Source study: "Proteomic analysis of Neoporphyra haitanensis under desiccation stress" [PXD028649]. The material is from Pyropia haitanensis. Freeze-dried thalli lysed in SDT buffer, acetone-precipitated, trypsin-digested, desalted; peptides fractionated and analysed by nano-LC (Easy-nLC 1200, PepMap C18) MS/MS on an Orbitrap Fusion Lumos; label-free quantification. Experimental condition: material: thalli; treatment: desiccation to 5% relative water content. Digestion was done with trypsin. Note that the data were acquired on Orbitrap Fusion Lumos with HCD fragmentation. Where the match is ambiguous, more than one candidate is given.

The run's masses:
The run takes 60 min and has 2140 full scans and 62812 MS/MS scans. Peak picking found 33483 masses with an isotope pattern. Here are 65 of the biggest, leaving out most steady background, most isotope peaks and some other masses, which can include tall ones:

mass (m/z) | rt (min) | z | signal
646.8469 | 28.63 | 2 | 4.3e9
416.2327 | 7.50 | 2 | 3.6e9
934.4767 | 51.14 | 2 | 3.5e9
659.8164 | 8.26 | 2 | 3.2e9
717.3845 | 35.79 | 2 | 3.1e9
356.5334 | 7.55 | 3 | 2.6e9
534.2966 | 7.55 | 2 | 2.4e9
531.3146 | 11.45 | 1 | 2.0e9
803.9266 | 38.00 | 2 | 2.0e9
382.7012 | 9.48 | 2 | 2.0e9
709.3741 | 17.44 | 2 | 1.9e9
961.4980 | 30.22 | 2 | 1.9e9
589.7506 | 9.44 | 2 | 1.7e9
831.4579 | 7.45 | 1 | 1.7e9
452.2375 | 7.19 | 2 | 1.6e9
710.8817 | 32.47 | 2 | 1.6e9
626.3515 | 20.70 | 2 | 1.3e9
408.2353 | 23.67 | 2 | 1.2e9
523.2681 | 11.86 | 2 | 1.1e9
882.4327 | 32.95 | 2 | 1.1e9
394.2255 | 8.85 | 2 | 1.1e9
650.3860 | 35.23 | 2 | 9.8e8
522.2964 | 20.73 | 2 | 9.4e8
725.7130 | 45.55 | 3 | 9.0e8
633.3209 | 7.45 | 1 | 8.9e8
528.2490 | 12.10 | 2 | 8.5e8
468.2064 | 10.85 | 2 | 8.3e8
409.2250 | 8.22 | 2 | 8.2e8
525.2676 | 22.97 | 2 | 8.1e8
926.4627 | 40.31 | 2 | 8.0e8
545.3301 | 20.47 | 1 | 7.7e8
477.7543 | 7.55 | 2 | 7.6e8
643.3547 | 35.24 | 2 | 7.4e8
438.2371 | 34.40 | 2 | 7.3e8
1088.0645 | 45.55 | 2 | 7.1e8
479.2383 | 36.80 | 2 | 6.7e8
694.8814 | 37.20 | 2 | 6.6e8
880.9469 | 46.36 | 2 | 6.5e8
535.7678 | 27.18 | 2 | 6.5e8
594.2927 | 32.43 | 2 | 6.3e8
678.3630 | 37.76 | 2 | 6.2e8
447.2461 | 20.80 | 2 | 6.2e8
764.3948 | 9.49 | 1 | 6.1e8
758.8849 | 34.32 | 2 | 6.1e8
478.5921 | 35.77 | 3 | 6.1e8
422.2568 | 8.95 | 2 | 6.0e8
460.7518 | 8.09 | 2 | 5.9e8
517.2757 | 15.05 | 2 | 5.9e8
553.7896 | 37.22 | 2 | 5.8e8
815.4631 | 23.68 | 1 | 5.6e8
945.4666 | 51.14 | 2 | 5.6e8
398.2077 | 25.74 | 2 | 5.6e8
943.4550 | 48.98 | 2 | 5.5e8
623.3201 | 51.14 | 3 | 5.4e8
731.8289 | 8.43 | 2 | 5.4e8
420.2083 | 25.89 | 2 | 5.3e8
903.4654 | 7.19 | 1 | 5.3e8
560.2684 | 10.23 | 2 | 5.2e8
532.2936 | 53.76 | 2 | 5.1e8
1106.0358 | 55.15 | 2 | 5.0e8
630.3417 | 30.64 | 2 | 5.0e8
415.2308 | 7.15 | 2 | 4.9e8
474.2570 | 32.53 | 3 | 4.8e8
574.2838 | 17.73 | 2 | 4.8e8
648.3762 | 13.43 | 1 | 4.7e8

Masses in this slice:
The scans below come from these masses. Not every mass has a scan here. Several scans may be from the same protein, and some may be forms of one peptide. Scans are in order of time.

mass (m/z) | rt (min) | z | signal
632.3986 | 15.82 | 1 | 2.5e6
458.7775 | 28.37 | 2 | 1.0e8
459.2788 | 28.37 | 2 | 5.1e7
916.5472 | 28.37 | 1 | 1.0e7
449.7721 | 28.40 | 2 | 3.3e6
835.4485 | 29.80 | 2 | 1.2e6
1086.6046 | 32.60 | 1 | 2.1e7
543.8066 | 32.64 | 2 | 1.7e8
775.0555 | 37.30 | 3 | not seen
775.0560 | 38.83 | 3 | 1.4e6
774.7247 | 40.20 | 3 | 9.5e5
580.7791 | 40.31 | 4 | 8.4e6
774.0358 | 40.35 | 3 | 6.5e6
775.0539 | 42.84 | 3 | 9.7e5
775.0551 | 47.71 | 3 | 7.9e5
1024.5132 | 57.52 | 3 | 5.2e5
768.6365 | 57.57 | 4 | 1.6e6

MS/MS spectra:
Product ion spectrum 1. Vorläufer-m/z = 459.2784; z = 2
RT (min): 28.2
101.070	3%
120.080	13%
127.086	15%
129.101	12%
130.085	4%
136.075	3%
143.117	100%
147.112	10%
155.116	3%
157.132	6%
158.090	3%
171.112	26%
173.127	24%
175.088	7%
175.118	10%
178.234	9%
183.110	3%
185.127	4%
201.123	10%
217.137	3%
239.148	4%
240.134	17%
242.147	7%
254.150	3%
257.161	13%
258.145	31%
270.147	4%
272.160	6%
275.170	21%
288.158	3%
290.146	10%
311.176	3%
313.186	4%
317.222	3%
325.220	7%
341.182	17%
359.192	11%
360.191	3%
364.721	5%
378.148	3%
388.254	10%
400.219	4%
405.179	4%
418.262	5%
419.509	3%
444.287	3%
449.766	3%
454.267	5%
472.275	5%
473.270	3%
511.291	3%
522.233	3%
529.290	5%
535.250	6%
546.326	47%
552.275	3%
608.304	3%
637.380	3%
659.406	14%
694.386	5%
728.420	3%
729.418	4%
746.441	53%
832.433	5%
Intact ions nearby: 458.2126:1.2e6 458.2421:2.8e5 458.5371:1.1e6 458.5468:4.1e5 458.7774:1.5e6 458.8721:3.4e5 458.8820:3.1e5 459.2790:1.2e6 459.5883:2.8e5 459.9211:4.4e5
Candidates:
  GLSLSAIQK as its M+1 isotope (confidence 99%)
Source protein: Superoxide dismutase (J9WJR6, Pyropia haitanensis)
Identified fragments:
m/z 147.112: y1
m/z 275.170: y2
m/z 388.254: y3
m/z 546.326: y5
m/z 659.406: y6
m/z 746.441: y7
m/z 171.112: b2
m/z 258.145: b3
m/z 529.290: b6
m/z 129.101: y1-H2O
m/z 130.085: y1-NH3
m/z 257.161: y2-H2O
m/z 728.420: y7-H2O
m/z 729.418: y7-NH3
m/z 364.721: y7-H2O 2+
m/z 240.134: b3-H2O
m/z 511.291: b6-H2O
m/z 143.117: a2
m/z 449.766: parent-H2O 2+
m/z 157.132: int(AI-CO)
m/z 173.127: int(LS-CO)
m/z 185.127: int(AI)
m/z 201.123: int(LS)
m/z 242.147: int(IQ)
m/z 254.150: int(LSA-H2O)
m/z 272.160: int(LSA)
m/z 313.186: int(AIQ)
m/z 359.192: int(SLSA)
m/z 400.219: int(SAIQ)
m/z 101.070: Q immonium

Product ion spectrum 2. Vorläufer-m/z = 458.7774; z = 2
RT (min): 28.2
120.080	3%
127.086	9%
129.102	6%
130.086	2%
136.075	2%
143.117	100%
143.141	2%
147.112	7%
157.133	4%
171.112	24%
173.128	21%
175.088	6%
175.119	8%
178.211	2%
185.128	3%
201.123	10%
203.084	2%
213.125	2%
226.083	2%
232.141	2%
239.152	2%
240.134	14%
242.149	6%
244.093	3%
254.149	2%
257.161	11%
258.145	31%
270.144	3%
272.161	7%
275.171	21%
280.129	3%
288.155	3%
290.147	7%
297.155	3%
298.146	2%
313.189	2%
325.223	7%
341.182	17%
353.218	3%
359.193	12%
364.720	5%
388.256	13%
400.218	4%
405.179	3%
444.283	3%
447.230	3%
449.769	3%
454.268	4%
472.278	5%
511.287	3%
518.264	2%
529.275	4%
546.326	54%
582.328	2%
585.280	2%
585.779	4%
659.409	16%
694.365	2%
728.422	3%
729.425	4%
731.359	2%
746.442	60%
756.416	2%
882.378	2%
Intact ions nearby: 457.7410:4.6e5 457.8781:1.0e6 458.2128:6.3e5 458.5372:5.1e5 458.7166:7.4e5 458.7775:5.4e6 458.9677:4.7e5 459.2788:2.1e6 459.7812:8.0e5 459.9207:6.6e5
Candidates:
  GLSLSAIQK (confidence 95%)
Source protein: Superoxide dismutase (J9WJR6, Pyropia haitanensis)
Identified fragments:
m/z 147.112: y1
m/z 275.171: y2
m/z 388.256: y3
m/z 546.326: y5
m/z 659.409: y6
m/z 746.442: y7
m/z 171.112: b2
m/z 258.145: b3
m/z 129.102: y1-H2O
m/z 130.086: y1-NH3
m/z 257.161: y2-H2O
m/z 364.720: y7-H2O 2+
m/z 240.134: b3-H2O
m/z 353.218: b4-H2O
m/z 511.287: b6-H2O
m/z 143.117: a2
m/z 449.769: parent-H2O 2+
m/z 157.133: int(AI-CO)
m/z 173.128: int(LS-CO)
m/z 185.128: int(AI)
m/z 201.123: int(LS)
m/z 242.149: int(IQ)
m/z 254.149: int(LSA-H2O)
m/z 270.144: int(SLS-H2O)
m/z 272.161: int(LSA)
m/z 288.155: int(SLS)
m/z 313.189: int(AIQ)
m/z 359.193: int(SLSA)
m/z 400.218: int(SAIQ)

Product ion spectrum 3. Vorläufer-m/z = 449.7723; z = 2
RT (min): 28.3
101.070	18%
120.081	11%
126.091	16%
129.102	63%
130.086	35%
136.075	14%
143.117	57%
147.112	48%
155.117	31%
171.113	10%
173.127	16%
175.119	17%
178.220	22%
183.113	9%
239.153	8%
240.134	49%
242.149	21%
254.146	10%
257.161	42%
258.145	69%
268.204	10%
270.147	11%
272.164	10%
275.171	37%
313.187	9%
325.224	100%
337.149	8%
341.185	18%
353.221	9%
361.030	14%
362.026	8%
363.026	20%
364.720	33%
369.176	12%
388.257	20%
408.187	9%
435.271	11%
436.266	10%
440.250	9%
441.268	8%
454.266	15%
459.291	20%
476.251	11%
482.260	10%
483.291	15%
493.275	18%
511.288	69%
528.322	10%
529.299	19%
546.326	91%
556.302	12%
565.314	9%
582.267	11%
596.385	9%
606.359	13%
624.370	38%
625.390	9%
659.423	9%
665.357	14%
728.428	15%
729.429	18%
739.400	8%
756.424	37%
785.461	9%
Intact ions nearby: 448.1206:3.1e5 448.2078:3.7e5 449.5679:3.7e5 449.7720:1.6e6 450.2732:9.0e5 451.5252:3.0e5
Against scan 2, the neutral mass is about 18.01 Da lighter. Recurring here: that scan's b2, y1, y2, y3 and y5. Shifted by that mass: scan 2's b3 to 240.134, y7 to 728.428.
Candidates:
  GLS(-h2o)LSAIQK (confidence 90%)
Source protein: Superoxide dismutase (J9WJR6, Pyropia haitanensis)
Identified fragments:
m/z 147.112: y1
m/z 275.171: y2
m/z 388.257: y3
m/z 459.291: y4
m/z 546.326: y5
m/z 728.428: y7
m/z 364.720: y7 2+
m/z 171.113: b2
m/z 240.134: b3
m/z 353.221: b4
m/z 440.250: b5
m/z 511.288: b6
m/z 624.370: b7
m/z 129.102: y1-H2O
m/z 130.086: y1-NH3
m/z 257.161: y2-H2O
m/z 258.145: y2-NH3
m/z 529.299: y5-NH3
m/z 493.275: b6-H2O
m/z 606.359: b7-H2O
m/z 143.117: a2
m/z 325.224: a4
m/z 483.291: a6
m/z 155.117: int(LS(-h2o)-CO)
m/z 183.113: int(LS(-h2o))
m/z 242.149: int(IQ)
m/z 270.147: int(S(-h2o)LS)
m/z 313.187: int(AIQ)
m/z 101.070: Q immonium

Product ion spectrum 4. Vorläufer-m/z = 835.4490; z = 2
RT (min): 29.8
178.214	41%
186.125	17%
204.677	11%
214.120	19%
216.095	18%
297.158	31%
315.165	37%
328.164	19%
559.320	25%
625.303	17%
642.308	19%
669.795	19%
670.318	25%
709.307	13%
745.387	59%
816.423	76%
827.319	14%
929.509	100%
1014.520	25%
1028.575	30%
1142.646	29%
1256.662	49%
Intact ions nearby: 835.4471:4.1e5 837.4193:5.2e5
Candidates:
  VTNVNNVLAGENGGALK (confidence 90%)
Source protein: Superoxide dismutase (J9WJR6, Pyropia haitanensis)
Identified fragments:
m/z 559.320: y6
m/z 745.387: y8
m/z 816.423: y9
m/z 929.509: y10
m/z 1028.575: y11
m/z 1256.662: y13
m/z 315.165: b3
m/z 297.158: b3-H2O
m/z 625.303: b6-NH3
m/z 186.125: int(NV-CO)
m/z 214.120: int(NV)
m/z 328.164: int(NVN)

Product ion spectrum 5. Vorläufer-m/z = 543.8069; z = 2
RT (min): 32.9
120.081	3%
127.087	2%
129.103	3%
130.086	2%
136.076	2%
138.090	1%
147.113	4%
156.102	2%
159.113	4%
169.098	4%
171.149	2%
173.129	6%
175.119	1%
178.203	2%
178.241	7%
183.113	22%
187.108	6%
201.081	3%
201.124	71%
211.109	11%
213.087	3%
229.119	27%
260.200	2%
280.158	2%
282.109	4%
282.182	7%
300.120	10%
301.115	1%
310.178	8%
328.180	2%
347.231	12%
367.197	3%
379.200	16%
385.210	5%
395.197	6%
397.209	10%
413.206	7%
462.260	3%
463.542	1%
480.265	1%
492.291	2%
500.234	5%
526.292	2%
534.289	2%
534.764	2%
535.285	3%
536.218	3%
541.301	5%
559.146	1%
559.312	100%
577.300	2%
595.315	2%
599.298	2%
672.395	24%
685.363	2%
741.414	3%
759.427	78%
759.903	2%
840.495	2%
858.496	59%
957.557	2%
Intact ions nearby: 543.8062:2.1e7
Candidates:
  EVVSLPDSIK (confidence 99%)
Source protein: Superoxide dismutase (J9WJR6, Pyropia haitanensis)
Identified fragments:
m/z 147.113: y1
m/z 260.200: y2
m/z 347.231: y3
m/z 462.260: y4
m/z 559.312: y5
m/z 280.158: y5 2+
m/z 672.395: y6
m/z 759.427: y7
m/z 858.496: y8
m/z 957.557: y9
m/z 229.119: b2
m/z 129.103: y1-H2O
m/z 130.086: y1-NH3
m/z 541.301: y5-H2O
m/z 741.414: y7-H2O
m/z 840.495: y8-H2O
m/z 211.109: b2-H2O
m/z 310.178: b3-H2O
m/z 397.209: b4-H2O
m/z 201.124: a2
m/z 535.285: parent-NH3 2+
m/z 159.113: int(VS-CO)
m/z 169.098: int(VS-H2O)
m/z 187.108: int(VS)
m/z 213.087: int(PD)
m/z 282.109: int(PDS-H2O)
m/z 300.120: int(PDS)
m/z 413.206: int(SLPD)

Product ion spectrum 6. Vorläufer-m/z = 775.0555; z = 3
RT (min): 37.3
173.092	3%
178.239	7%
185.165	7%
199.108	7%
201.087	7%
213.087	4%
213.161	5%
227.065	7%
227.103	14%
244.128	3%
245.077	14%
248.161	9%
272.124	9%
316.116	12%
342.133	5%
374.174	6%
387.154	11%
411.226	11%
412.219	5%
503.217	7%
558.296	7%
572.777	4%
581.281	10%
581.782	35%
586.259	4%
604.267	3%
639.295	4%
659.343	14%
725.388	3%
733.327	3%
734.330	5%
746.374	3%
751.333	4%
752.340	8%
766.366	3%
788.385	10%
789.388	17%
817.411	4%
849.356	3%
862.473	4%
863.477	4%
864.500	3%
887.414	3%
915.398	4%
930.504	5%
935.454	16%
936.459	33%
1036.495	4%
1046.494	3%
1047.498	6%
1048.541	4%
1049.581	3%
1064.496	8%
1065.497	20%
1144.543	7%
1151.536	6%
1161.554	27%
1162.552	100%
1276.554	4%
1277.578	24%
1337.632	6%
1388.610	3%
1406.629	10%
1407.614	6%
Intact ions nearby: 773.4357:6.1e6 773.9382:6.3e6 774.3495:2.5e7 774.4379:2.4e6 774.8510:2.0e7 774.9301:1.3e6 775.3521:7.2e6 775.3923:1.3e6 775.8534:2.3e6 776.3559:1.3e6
Candidates: none found

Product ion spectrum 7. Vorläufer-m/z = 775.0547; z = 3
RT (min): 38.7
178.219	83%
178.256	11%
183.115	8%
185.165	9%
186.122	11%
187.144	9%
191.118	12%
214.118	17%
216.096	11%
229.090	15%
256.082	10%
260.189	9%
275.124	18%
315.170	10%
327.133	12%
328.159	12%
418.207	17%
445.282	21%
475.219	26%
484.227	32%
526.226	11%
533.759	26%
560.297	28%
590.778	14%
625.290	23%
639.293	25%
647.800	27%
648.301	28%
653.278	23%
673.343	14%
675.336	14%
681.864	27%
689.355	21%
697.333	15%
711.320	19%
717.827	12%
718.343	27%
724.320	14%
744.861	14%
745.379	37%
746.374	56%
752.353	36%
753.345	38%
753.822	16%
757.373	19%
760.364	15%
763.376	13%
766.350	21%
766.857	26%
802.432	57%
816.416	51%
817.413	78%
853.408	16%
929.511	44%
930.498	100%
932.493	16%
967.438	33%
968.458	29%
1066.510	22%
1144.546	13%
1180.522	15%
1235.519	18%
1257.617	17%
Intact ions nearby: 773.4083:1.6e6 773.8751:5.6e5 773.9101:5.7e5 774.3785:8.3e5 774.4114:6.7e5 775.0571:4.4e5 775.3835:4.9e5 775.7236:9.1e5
Candidates:
  HHNTYVTNVNNVLAGEN(deam)GGALK (confidence 98%)
Source protein: Superoxide dismutase (J9WJR6, Pyropia haitanensis)
Identified fragments:
m/z 445.282: y5
m/z 560.297: y6
m/z 689.355: y7
m/z 746.374: y8
m/z 817.413: y9
m/z 930.498: y10
m/z 275.124: b2
m/z 653.278: b5
m/z 752.353: b6
m/z 853.408: b7
m/z 967.438: b8
m/z 484.227: b8 2+
m/z 1066.510: b9
m/z 533.759: b9 2+
m/z 590.778: b10 2+
m/z 647.800: b11 2+
m/z 697.333: b12 2+
m/z 968.458: b18 2+
m/z 186.122: y4-NH3 2+
m/z 475.219: b8-H2O 2+
m/z 639.293: b11-NH3 2+
m/z 744.861: b13-H2O 2+
m/z 745.379: b13-NH3 2+
m/z 625.290: a5
m/z 214.118: int(NV)
m/z 315.170: int(VTN)
m/z 648.301: b11 2+ 13C

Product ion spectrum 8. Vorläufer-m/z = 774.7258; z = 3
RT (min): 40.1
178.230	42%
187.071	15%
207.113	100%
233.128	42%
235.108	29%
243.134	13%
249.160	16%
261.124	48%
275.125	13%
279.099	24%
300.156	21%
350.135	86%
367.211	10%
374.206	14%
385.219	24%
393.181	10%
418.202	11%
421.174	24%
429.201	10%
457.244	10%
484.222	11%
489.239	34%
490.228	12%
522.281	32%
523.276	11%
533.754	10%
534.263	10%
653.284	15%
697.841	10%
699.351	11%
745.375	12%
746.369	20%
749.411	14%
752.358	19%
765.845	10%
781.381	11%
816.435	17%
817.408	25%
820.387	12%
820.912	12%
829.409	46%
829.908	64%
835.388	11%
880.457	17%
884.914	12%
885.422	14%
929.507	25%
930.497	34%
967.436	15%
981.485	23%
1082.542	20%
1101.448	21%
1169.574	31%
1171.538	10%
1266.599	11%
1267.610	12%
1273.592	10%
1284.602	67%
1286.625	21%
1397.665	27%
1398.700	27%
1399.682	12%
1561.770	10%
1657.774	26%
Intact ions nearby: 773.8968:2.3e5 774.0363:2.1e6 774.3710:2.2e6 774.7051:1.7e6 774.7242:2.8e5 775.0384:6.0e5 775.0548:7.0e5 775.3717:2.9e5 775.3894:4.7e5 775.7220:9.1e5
Compared with scan 7, this peptide measures about 0.99 Da lighter. Recurring here: that scan's b2, b5, b6, b8, b8 2+ and b9 2+. Shifted by that mass: that scan's y8 to 745.375, y9 to 816.435, y10 to 929.507.
Candidates:
  HHNTYVTNVNNVLAGENGGALK (confidence 90%)
Source protein: Superoxide dismutase (J9WJR6, Pyropia haitanensis)
Identified fragments:
m/z 745.375: y8
m/z 816.435: y9
m/z 929.507: y10
m/z 275.125: b2
m/z 653.284: b5
m/z 752.358: b6
m/z 967.436: b8
m/z 484.222: b8 2+
m/z 533.754: b9 2+
m/z 835.388: b7-H2O
m/z 418.202: b7-H2O 2+

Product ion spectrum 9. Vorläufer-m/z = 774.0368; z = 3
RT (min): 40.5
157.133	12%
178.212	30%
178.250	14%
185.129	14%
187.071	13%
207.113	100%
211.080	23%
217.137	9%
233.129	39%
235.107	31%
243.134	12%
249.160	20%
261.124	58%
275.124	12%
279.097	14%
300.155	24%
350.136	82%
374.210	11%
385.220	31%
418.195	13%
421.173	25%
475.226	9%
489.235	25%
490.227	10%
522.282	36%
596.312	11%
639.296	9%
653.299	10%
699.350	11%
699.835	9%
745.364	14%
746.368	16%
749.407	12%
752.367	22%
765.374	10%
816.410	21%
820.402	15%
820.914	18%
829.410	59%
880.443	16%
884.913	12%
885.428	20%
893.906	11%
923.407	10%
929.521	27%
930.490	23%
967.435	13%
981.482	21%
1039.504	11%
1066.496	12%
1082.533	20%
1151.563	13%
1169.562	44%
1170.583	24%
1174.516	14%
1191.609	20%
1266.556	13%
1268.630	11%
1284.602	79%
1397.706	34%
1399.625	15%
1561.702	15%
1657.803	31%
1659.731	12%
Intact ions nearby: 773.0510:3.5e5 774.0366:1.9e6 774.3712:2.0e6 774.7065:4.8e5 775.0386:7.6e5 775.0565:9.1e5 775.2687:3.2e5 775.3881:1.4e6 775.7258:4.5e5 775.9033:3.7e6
Candidates:
  AYDALEPYIDSTTMNIHHTK (confidence 99%)
Source protein: Superoxide dismutase (J9WJR6, Pyropia haitanensis)
Identified fragments:
m/z 385.220: y3
m/z 522.282: y4
m/z 749.407: y6
m/z 880.443: y7
m/z 981.482: y8
m/z 1082.533: y9
m/z 1169.562: y10
m/z 1284.602: y11
m/z 1397.706: y12
m/z 699.350: y12 2+
m/z 1657.803: y14
m/z 829.410: y14 2+
m/z 235.107: b2
m/z 350.136: b3
m/z 421.173: b4
m/z 923.407: b8
m/z 1151.563: y10-H2O
m/z 820.402: y14-H2O 2+
m/z 884.913: y15-H2O 2+
m/z 885.428: y15-NH3 2+
m/z 207.113: a2
m/z 157.133: int(AL-CO)
m/z 185.129: int(AL)
m/z 187.071: int(DA)
m/z 233.129: int(PY-CO)
m/z 243.134: int(LE)
m/z 261.124: int(PY)
m/z 275.124: int(HH)
m/z 279.097: int(YD)
m/z 300.155: int(DAL)
m/z 374.210: int(PYI)
m/z 489.235: int(PYID)

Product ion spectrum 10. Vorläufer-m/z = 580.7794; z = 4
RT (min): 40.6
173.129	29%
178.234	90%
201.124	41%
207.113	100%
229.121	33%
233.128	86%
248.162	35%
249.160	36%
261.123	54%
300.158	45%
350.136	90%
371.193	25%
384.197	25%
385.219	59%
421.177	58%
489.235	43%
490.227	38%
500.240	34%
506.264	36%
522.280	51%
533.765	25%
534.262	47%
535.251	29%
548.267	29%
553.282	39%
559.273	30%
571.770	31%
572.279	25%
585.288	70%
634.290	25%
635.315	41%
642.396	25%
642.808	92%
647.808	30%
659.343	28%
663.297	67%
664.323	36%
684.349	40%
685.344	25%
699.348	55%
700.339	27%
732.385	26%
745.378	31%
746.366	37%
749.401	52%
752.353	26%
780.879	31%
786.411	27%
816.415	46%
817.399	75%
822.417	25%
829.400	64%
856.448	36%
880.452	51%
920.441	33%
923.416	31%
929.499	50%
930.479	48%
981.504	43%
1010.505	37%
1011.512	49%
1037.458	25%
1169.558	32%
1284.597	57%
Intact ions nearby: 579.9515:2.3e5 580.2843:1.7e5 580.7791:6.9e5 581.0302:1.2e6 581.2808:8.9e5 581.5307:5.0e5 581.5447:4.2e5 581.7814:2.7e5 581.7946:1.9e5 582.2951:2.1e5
Same neutral mass as scan 9, in a different charge state and at about the same time. The peaks in common include that scan's y4, y6, y7, y8, y10, y11, y12 2+ and y14 2+.
Candidates:
  AYDALEPYIDSTTMNIHHTK (confidence 99%)
Source protein: Superoxide dismutase (J9WJR6, Pyropia haitanensis)
Identified fragments:
m/z 248.162: y2
m/z 385.219: y3
m/z 522.280: y4
m/z 749.401: y6
m/z 880.452: y7
m/z 981.504: y8
m/z 1169.558: y10
m/z 585.288: y10 2+
m/z 1284.597: y11
m/z 642.808: y11 2+
m/z 699.348: y12 2+
m/z 780.879: y13 2+
m/z 829.400: y14 2+
m/z 553.282: y14 3+
m/z 350.136: b3
m/z 421.177: b4
m/z 534.262: b5
m/z 663.297: b6
m/z 923.416: b8
m/z 732.385: y6-NH3
m/z 634.290: y11-NH3 2+
m/z 207.113: a2
m/z 506.264: a5
m/z 201.124: int(ID-CO)
m/z 229.121: int(ID)
m/z 233.128: int(PY-CO)
m/z 261.123: int(PY)
m/z 300.158: int(DAL)
m/z 489.235: int(PYID)

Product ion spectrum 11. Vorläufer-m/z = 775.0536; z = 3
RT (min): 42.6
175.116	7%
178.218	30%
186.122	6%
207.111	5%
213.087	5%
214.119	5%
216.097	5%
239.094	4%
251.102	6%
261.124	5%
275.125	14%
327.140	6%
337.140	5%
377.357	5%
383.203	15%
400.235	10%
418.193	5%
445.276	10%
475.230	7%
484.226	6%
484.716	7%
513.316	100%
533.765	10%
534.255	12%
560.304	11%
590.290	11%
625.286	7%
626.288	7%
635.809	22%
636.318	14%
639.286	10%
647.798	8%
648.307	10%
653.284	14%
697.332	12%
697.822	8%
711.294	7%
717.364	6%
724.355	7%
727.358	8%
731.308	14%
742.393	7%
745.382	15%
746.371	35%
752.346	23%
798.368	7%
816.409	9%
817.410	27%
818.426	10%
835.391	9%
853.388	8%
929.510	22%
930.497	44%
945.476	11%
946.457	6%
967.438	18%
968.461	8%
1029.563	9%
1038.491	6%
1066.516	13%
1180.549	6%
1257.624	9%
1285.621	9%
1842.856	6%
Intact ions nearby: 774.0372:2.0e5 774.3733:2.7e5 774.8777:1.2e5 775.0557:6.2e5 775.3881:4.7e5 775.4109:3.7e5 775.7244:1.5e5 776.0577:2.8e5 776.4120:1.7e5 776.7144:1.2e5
Same precursor as scan 7, but 4 min later. Recurring here: that scan's b11 2+, b12 2+, b18 2+, y5, y6, y8, y9 and y10.
Candidates:
  HHNTYVTNVNNVLAGEN(deam)GGALK (confidence 98%)
Source protein: Superoxide dismutase (J9WJR6, Pyropia haitanensis)
Identified fragments:
m/z 445.276: y5
m/z 560.304: y6
m/z 746.371: y8
m/z 817.410: y9
m/z 930.497: y10
m/z 1029.563: y11
m/z 1257.624: y13
m/z 275.125: b2
m/z 653.284: b5
m/z 327.140: b5 2+
m/z 752.346: b6
m/z 853.388: b7
m/z 967.438: b8
m/z 484.226: b8 2+
m/z 1066.516: b9
m/z 533.765: b9 2+
m/z 1180.549: b10
m/z 647.798: b11 2+
m/z 697.332: b12 2+
m/z 968.461: b18 2+
m/z 727.358: y15-NH3 2+
m/z 835.391: b7-H2O
m/z 418.193: b7-H2O 2+
m/z 639.286: b11-NH3 2+
m/z 625.286: a5
m/z 724.355: a6
m/z 186.122: int(NV-CO)
m/z 214.119: int(NV)
m/z 216.097: int(NT)

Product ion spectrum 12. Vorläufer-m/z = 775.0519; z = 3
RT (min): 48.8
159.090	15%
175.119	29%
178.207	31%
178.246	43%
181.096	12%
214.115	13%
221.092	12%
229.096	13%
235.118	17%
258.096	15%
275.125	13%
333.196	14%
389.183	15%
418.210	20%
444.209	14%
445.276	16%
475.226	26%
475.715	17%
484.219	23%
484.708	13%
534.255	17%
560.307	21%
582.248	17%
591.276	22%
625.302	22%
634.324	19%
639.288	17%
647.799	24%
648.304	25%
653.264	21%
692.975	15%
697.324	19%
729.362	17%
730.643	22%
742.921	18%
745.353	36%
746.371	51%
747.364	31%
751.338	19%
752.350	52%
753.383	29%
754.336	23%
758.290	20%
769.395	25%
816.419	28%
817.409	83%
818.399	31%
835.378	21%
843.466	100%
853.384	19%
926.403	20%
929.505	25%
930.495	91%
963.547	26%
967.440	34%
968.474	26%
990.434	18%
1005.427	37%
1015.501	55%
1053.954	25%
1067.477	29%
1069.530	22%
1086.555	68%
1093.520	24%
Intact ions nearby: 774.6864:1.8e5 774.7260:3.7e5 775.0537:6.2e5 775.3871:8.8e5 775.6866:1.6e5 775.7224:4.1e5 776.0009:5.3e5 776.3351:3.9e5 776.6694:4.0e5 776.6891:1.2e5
Same precursor as scan 11, but 6 min later. Recurring here: that scan's b8 2+, b11 2+, b12 2+, y5, y6, y8, y9 and y10.
Candidates:
  HHNTYVTNVNNVLAGEN(deam)GGALK (confidence 90%)
Source protein: Superoxide dismutase (J9WJR6, Pyropia haitanensis)
Identified fragments:
m/z 445.276: y5
m/z 560.307: y6
m/z 746.371: y8
m/z 817.409: y9
m/z 930.495: y10
m/z 729.362: y21 3+
m/z 275.125: b2
m/z 752.350: b6
m/z 853.384: b7
m/z 967.440: b8
m/z 484.219: b8 2+
m/z 647.799: b11 2+
m/z 697.324: b12 2+
m/z 835.378: b7-H2O
m/z 475.226: b8-H2O 2+
m/z 475.715: b8-NH3 2+
m/z 639.288: b11-NH3 2+
m/z 745.353: b13-NH3 2+
m/z 648.304: b11 2+ 13C

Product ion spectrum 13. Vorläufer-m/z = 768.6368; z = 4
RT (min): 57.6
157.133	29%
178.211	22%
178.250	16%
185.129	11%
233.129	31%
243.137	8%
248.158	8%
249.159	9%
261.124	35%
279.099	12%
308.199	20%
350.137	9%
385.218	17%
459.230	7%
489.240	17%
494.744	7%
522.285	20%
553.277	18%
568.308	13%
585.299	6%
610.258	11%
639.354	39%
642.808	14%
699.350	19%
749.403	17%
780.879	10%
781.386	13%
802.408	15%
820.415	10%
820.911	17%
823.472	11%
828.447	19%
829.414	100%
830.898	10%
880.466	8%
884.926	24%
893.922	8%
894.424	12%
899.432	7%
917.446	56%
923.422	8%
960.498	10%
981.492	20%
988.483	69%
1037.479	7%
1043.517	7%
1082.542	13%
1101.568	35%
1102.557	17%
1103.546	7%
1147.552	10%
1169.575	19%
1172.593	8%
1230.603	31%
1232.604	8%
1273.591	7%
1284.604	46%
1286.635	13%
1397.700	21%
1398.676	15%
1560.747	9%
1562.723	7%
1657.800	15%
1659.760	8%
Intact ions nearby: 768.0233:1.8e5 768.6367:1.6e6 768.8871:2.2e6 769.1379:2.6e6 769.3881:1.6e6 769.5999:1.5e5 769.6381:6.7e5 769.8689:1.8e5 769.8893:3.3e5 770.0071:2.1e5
Against scan 9, the neutral mass is about 751.43 Da heavier. Shared peaks include that scan's y8, y9, y10, y11, y12, y12 2+, y14 and y14 2+. Shifted by that mass: that scan's b3 to 1101.568 (b10 here), b4 to 1172.593 (b11 here).
Candidates:
  ALPPLPYAYDALEPYIDSTTMNIHHTK (confidence 99%)
Source protein: Superoxide dismutase (J9WJR6, Pyropia haitanensis)
Identified fragments:
m/z 248.158: y2
m/z 385.218: y3
m/z 522.285: y4
m/z 749.403: y6
m/z 981.492: y8
m/z 1082.542: y9
m/z 1169.575: y10
m/z 585.299: y10 2+
m/z 1284.604: y11
m/z 642.808: y11 2+
m/z 1397.700: y12
m/z 699.350: y12 2+
m/z 1560.747: y13
m/z 780.879: y13 2+
m/z 1657.800: y14
m/z 829.414: y14 2+
m/z 553.277: y14 3+
m/z 893.922: y15 2+
m/z 1043.517: y18 2+
m/z 185.129: b2
m/z 823.472: b8
m/z 1101.568: b10
m/z 1172.593: b11
m/z 884.926: y15-H2O 2+
m/z 157.133: a2
m/z 233.129: int(PY-CO)
m/z 243.137: int(LE)
m/z 261.124: int(PY)
m/z 279.099: int(YD)
m/z 308.199: int(LPP)
m/z 350.137: int(AYD)
m/z 639.354: int(PPLPYA)
m/z 781.386: y13 2+ 13C
m/z 894.424: y15 2+ 13C

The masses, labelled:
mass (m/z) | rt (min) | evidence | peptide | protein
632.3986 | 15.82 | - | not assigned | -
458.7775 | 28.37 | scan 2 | GLSLSAIQK | Superoxide dismutase (J9WJR6)
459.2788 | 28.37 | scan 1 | GLSLSAIQK as its M+1 isotope | Superoxide dismutase (J9WJR6)
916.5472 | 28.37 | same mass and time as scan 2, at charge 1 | GLSLSAIQK | Superoxide dismutase (J9WJR6)
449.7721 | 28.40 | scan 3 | GLS(-h2o)LSAIQK | Superoxide dismutase (J9WJR6)
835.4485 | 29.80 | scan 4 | VTNVNNVLAGENGGALK | Superoxide dismutase (J9WJR6)
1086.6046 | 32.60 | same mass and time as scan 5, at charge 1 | EVVSLPDSIK | Superoxide dismutase (J9WJR6)
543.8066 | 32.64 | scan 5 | EVVSLPDSIK | Superoxide dismutase (J9WJR6)
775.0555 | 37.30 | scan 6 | not assigned | -
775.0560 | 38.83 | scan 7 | HHNTYVTNVNNVLAGEN(deam)GGALK | Superoxide dismutase (J9WJR6)
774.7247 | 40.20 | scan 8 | HHNTYVTNVNNVLAGENGGALK | Superoxide dismutase (J9WJR6)
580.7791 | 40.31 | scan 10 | AYDALEPYIDSTTMNIHHTK | Superoxide dismutase (J9WJR6)
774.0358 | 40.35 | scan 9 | AYDALEPYIDSTTMNIHHTK | Superoxide dismutase (J9WJR6)
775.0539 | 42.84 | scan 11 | HHNTYVTNVNNVLAGEN(deam)GGALK | Superoxide dismutase (J9WJR6)
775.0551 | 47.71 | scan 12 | HHNTYVTNVNNVLAGEN(deam)GGALK | Superoxide dismutase (J9WJR6)
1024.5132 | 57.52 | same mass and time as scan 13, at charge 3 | ALPPLPYAYDALEPYIDSTTMNIHHTK | Superoxide dismutase (J9WJR6)
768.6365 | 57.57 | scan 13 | ALPPLPYAYDALEPYIDSTTMNIHHTK | Superoxide dismutase (J9WJR6)

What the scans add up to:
- Scans 1, 2, 3, 4, 5, 7, 8, 9, 10, 11, 12 and 13: 6 peptides of Superoxide dismutase (J9WJR6, Pyropia haitanensis). These scans cover residues 4-71 of its 224 residues.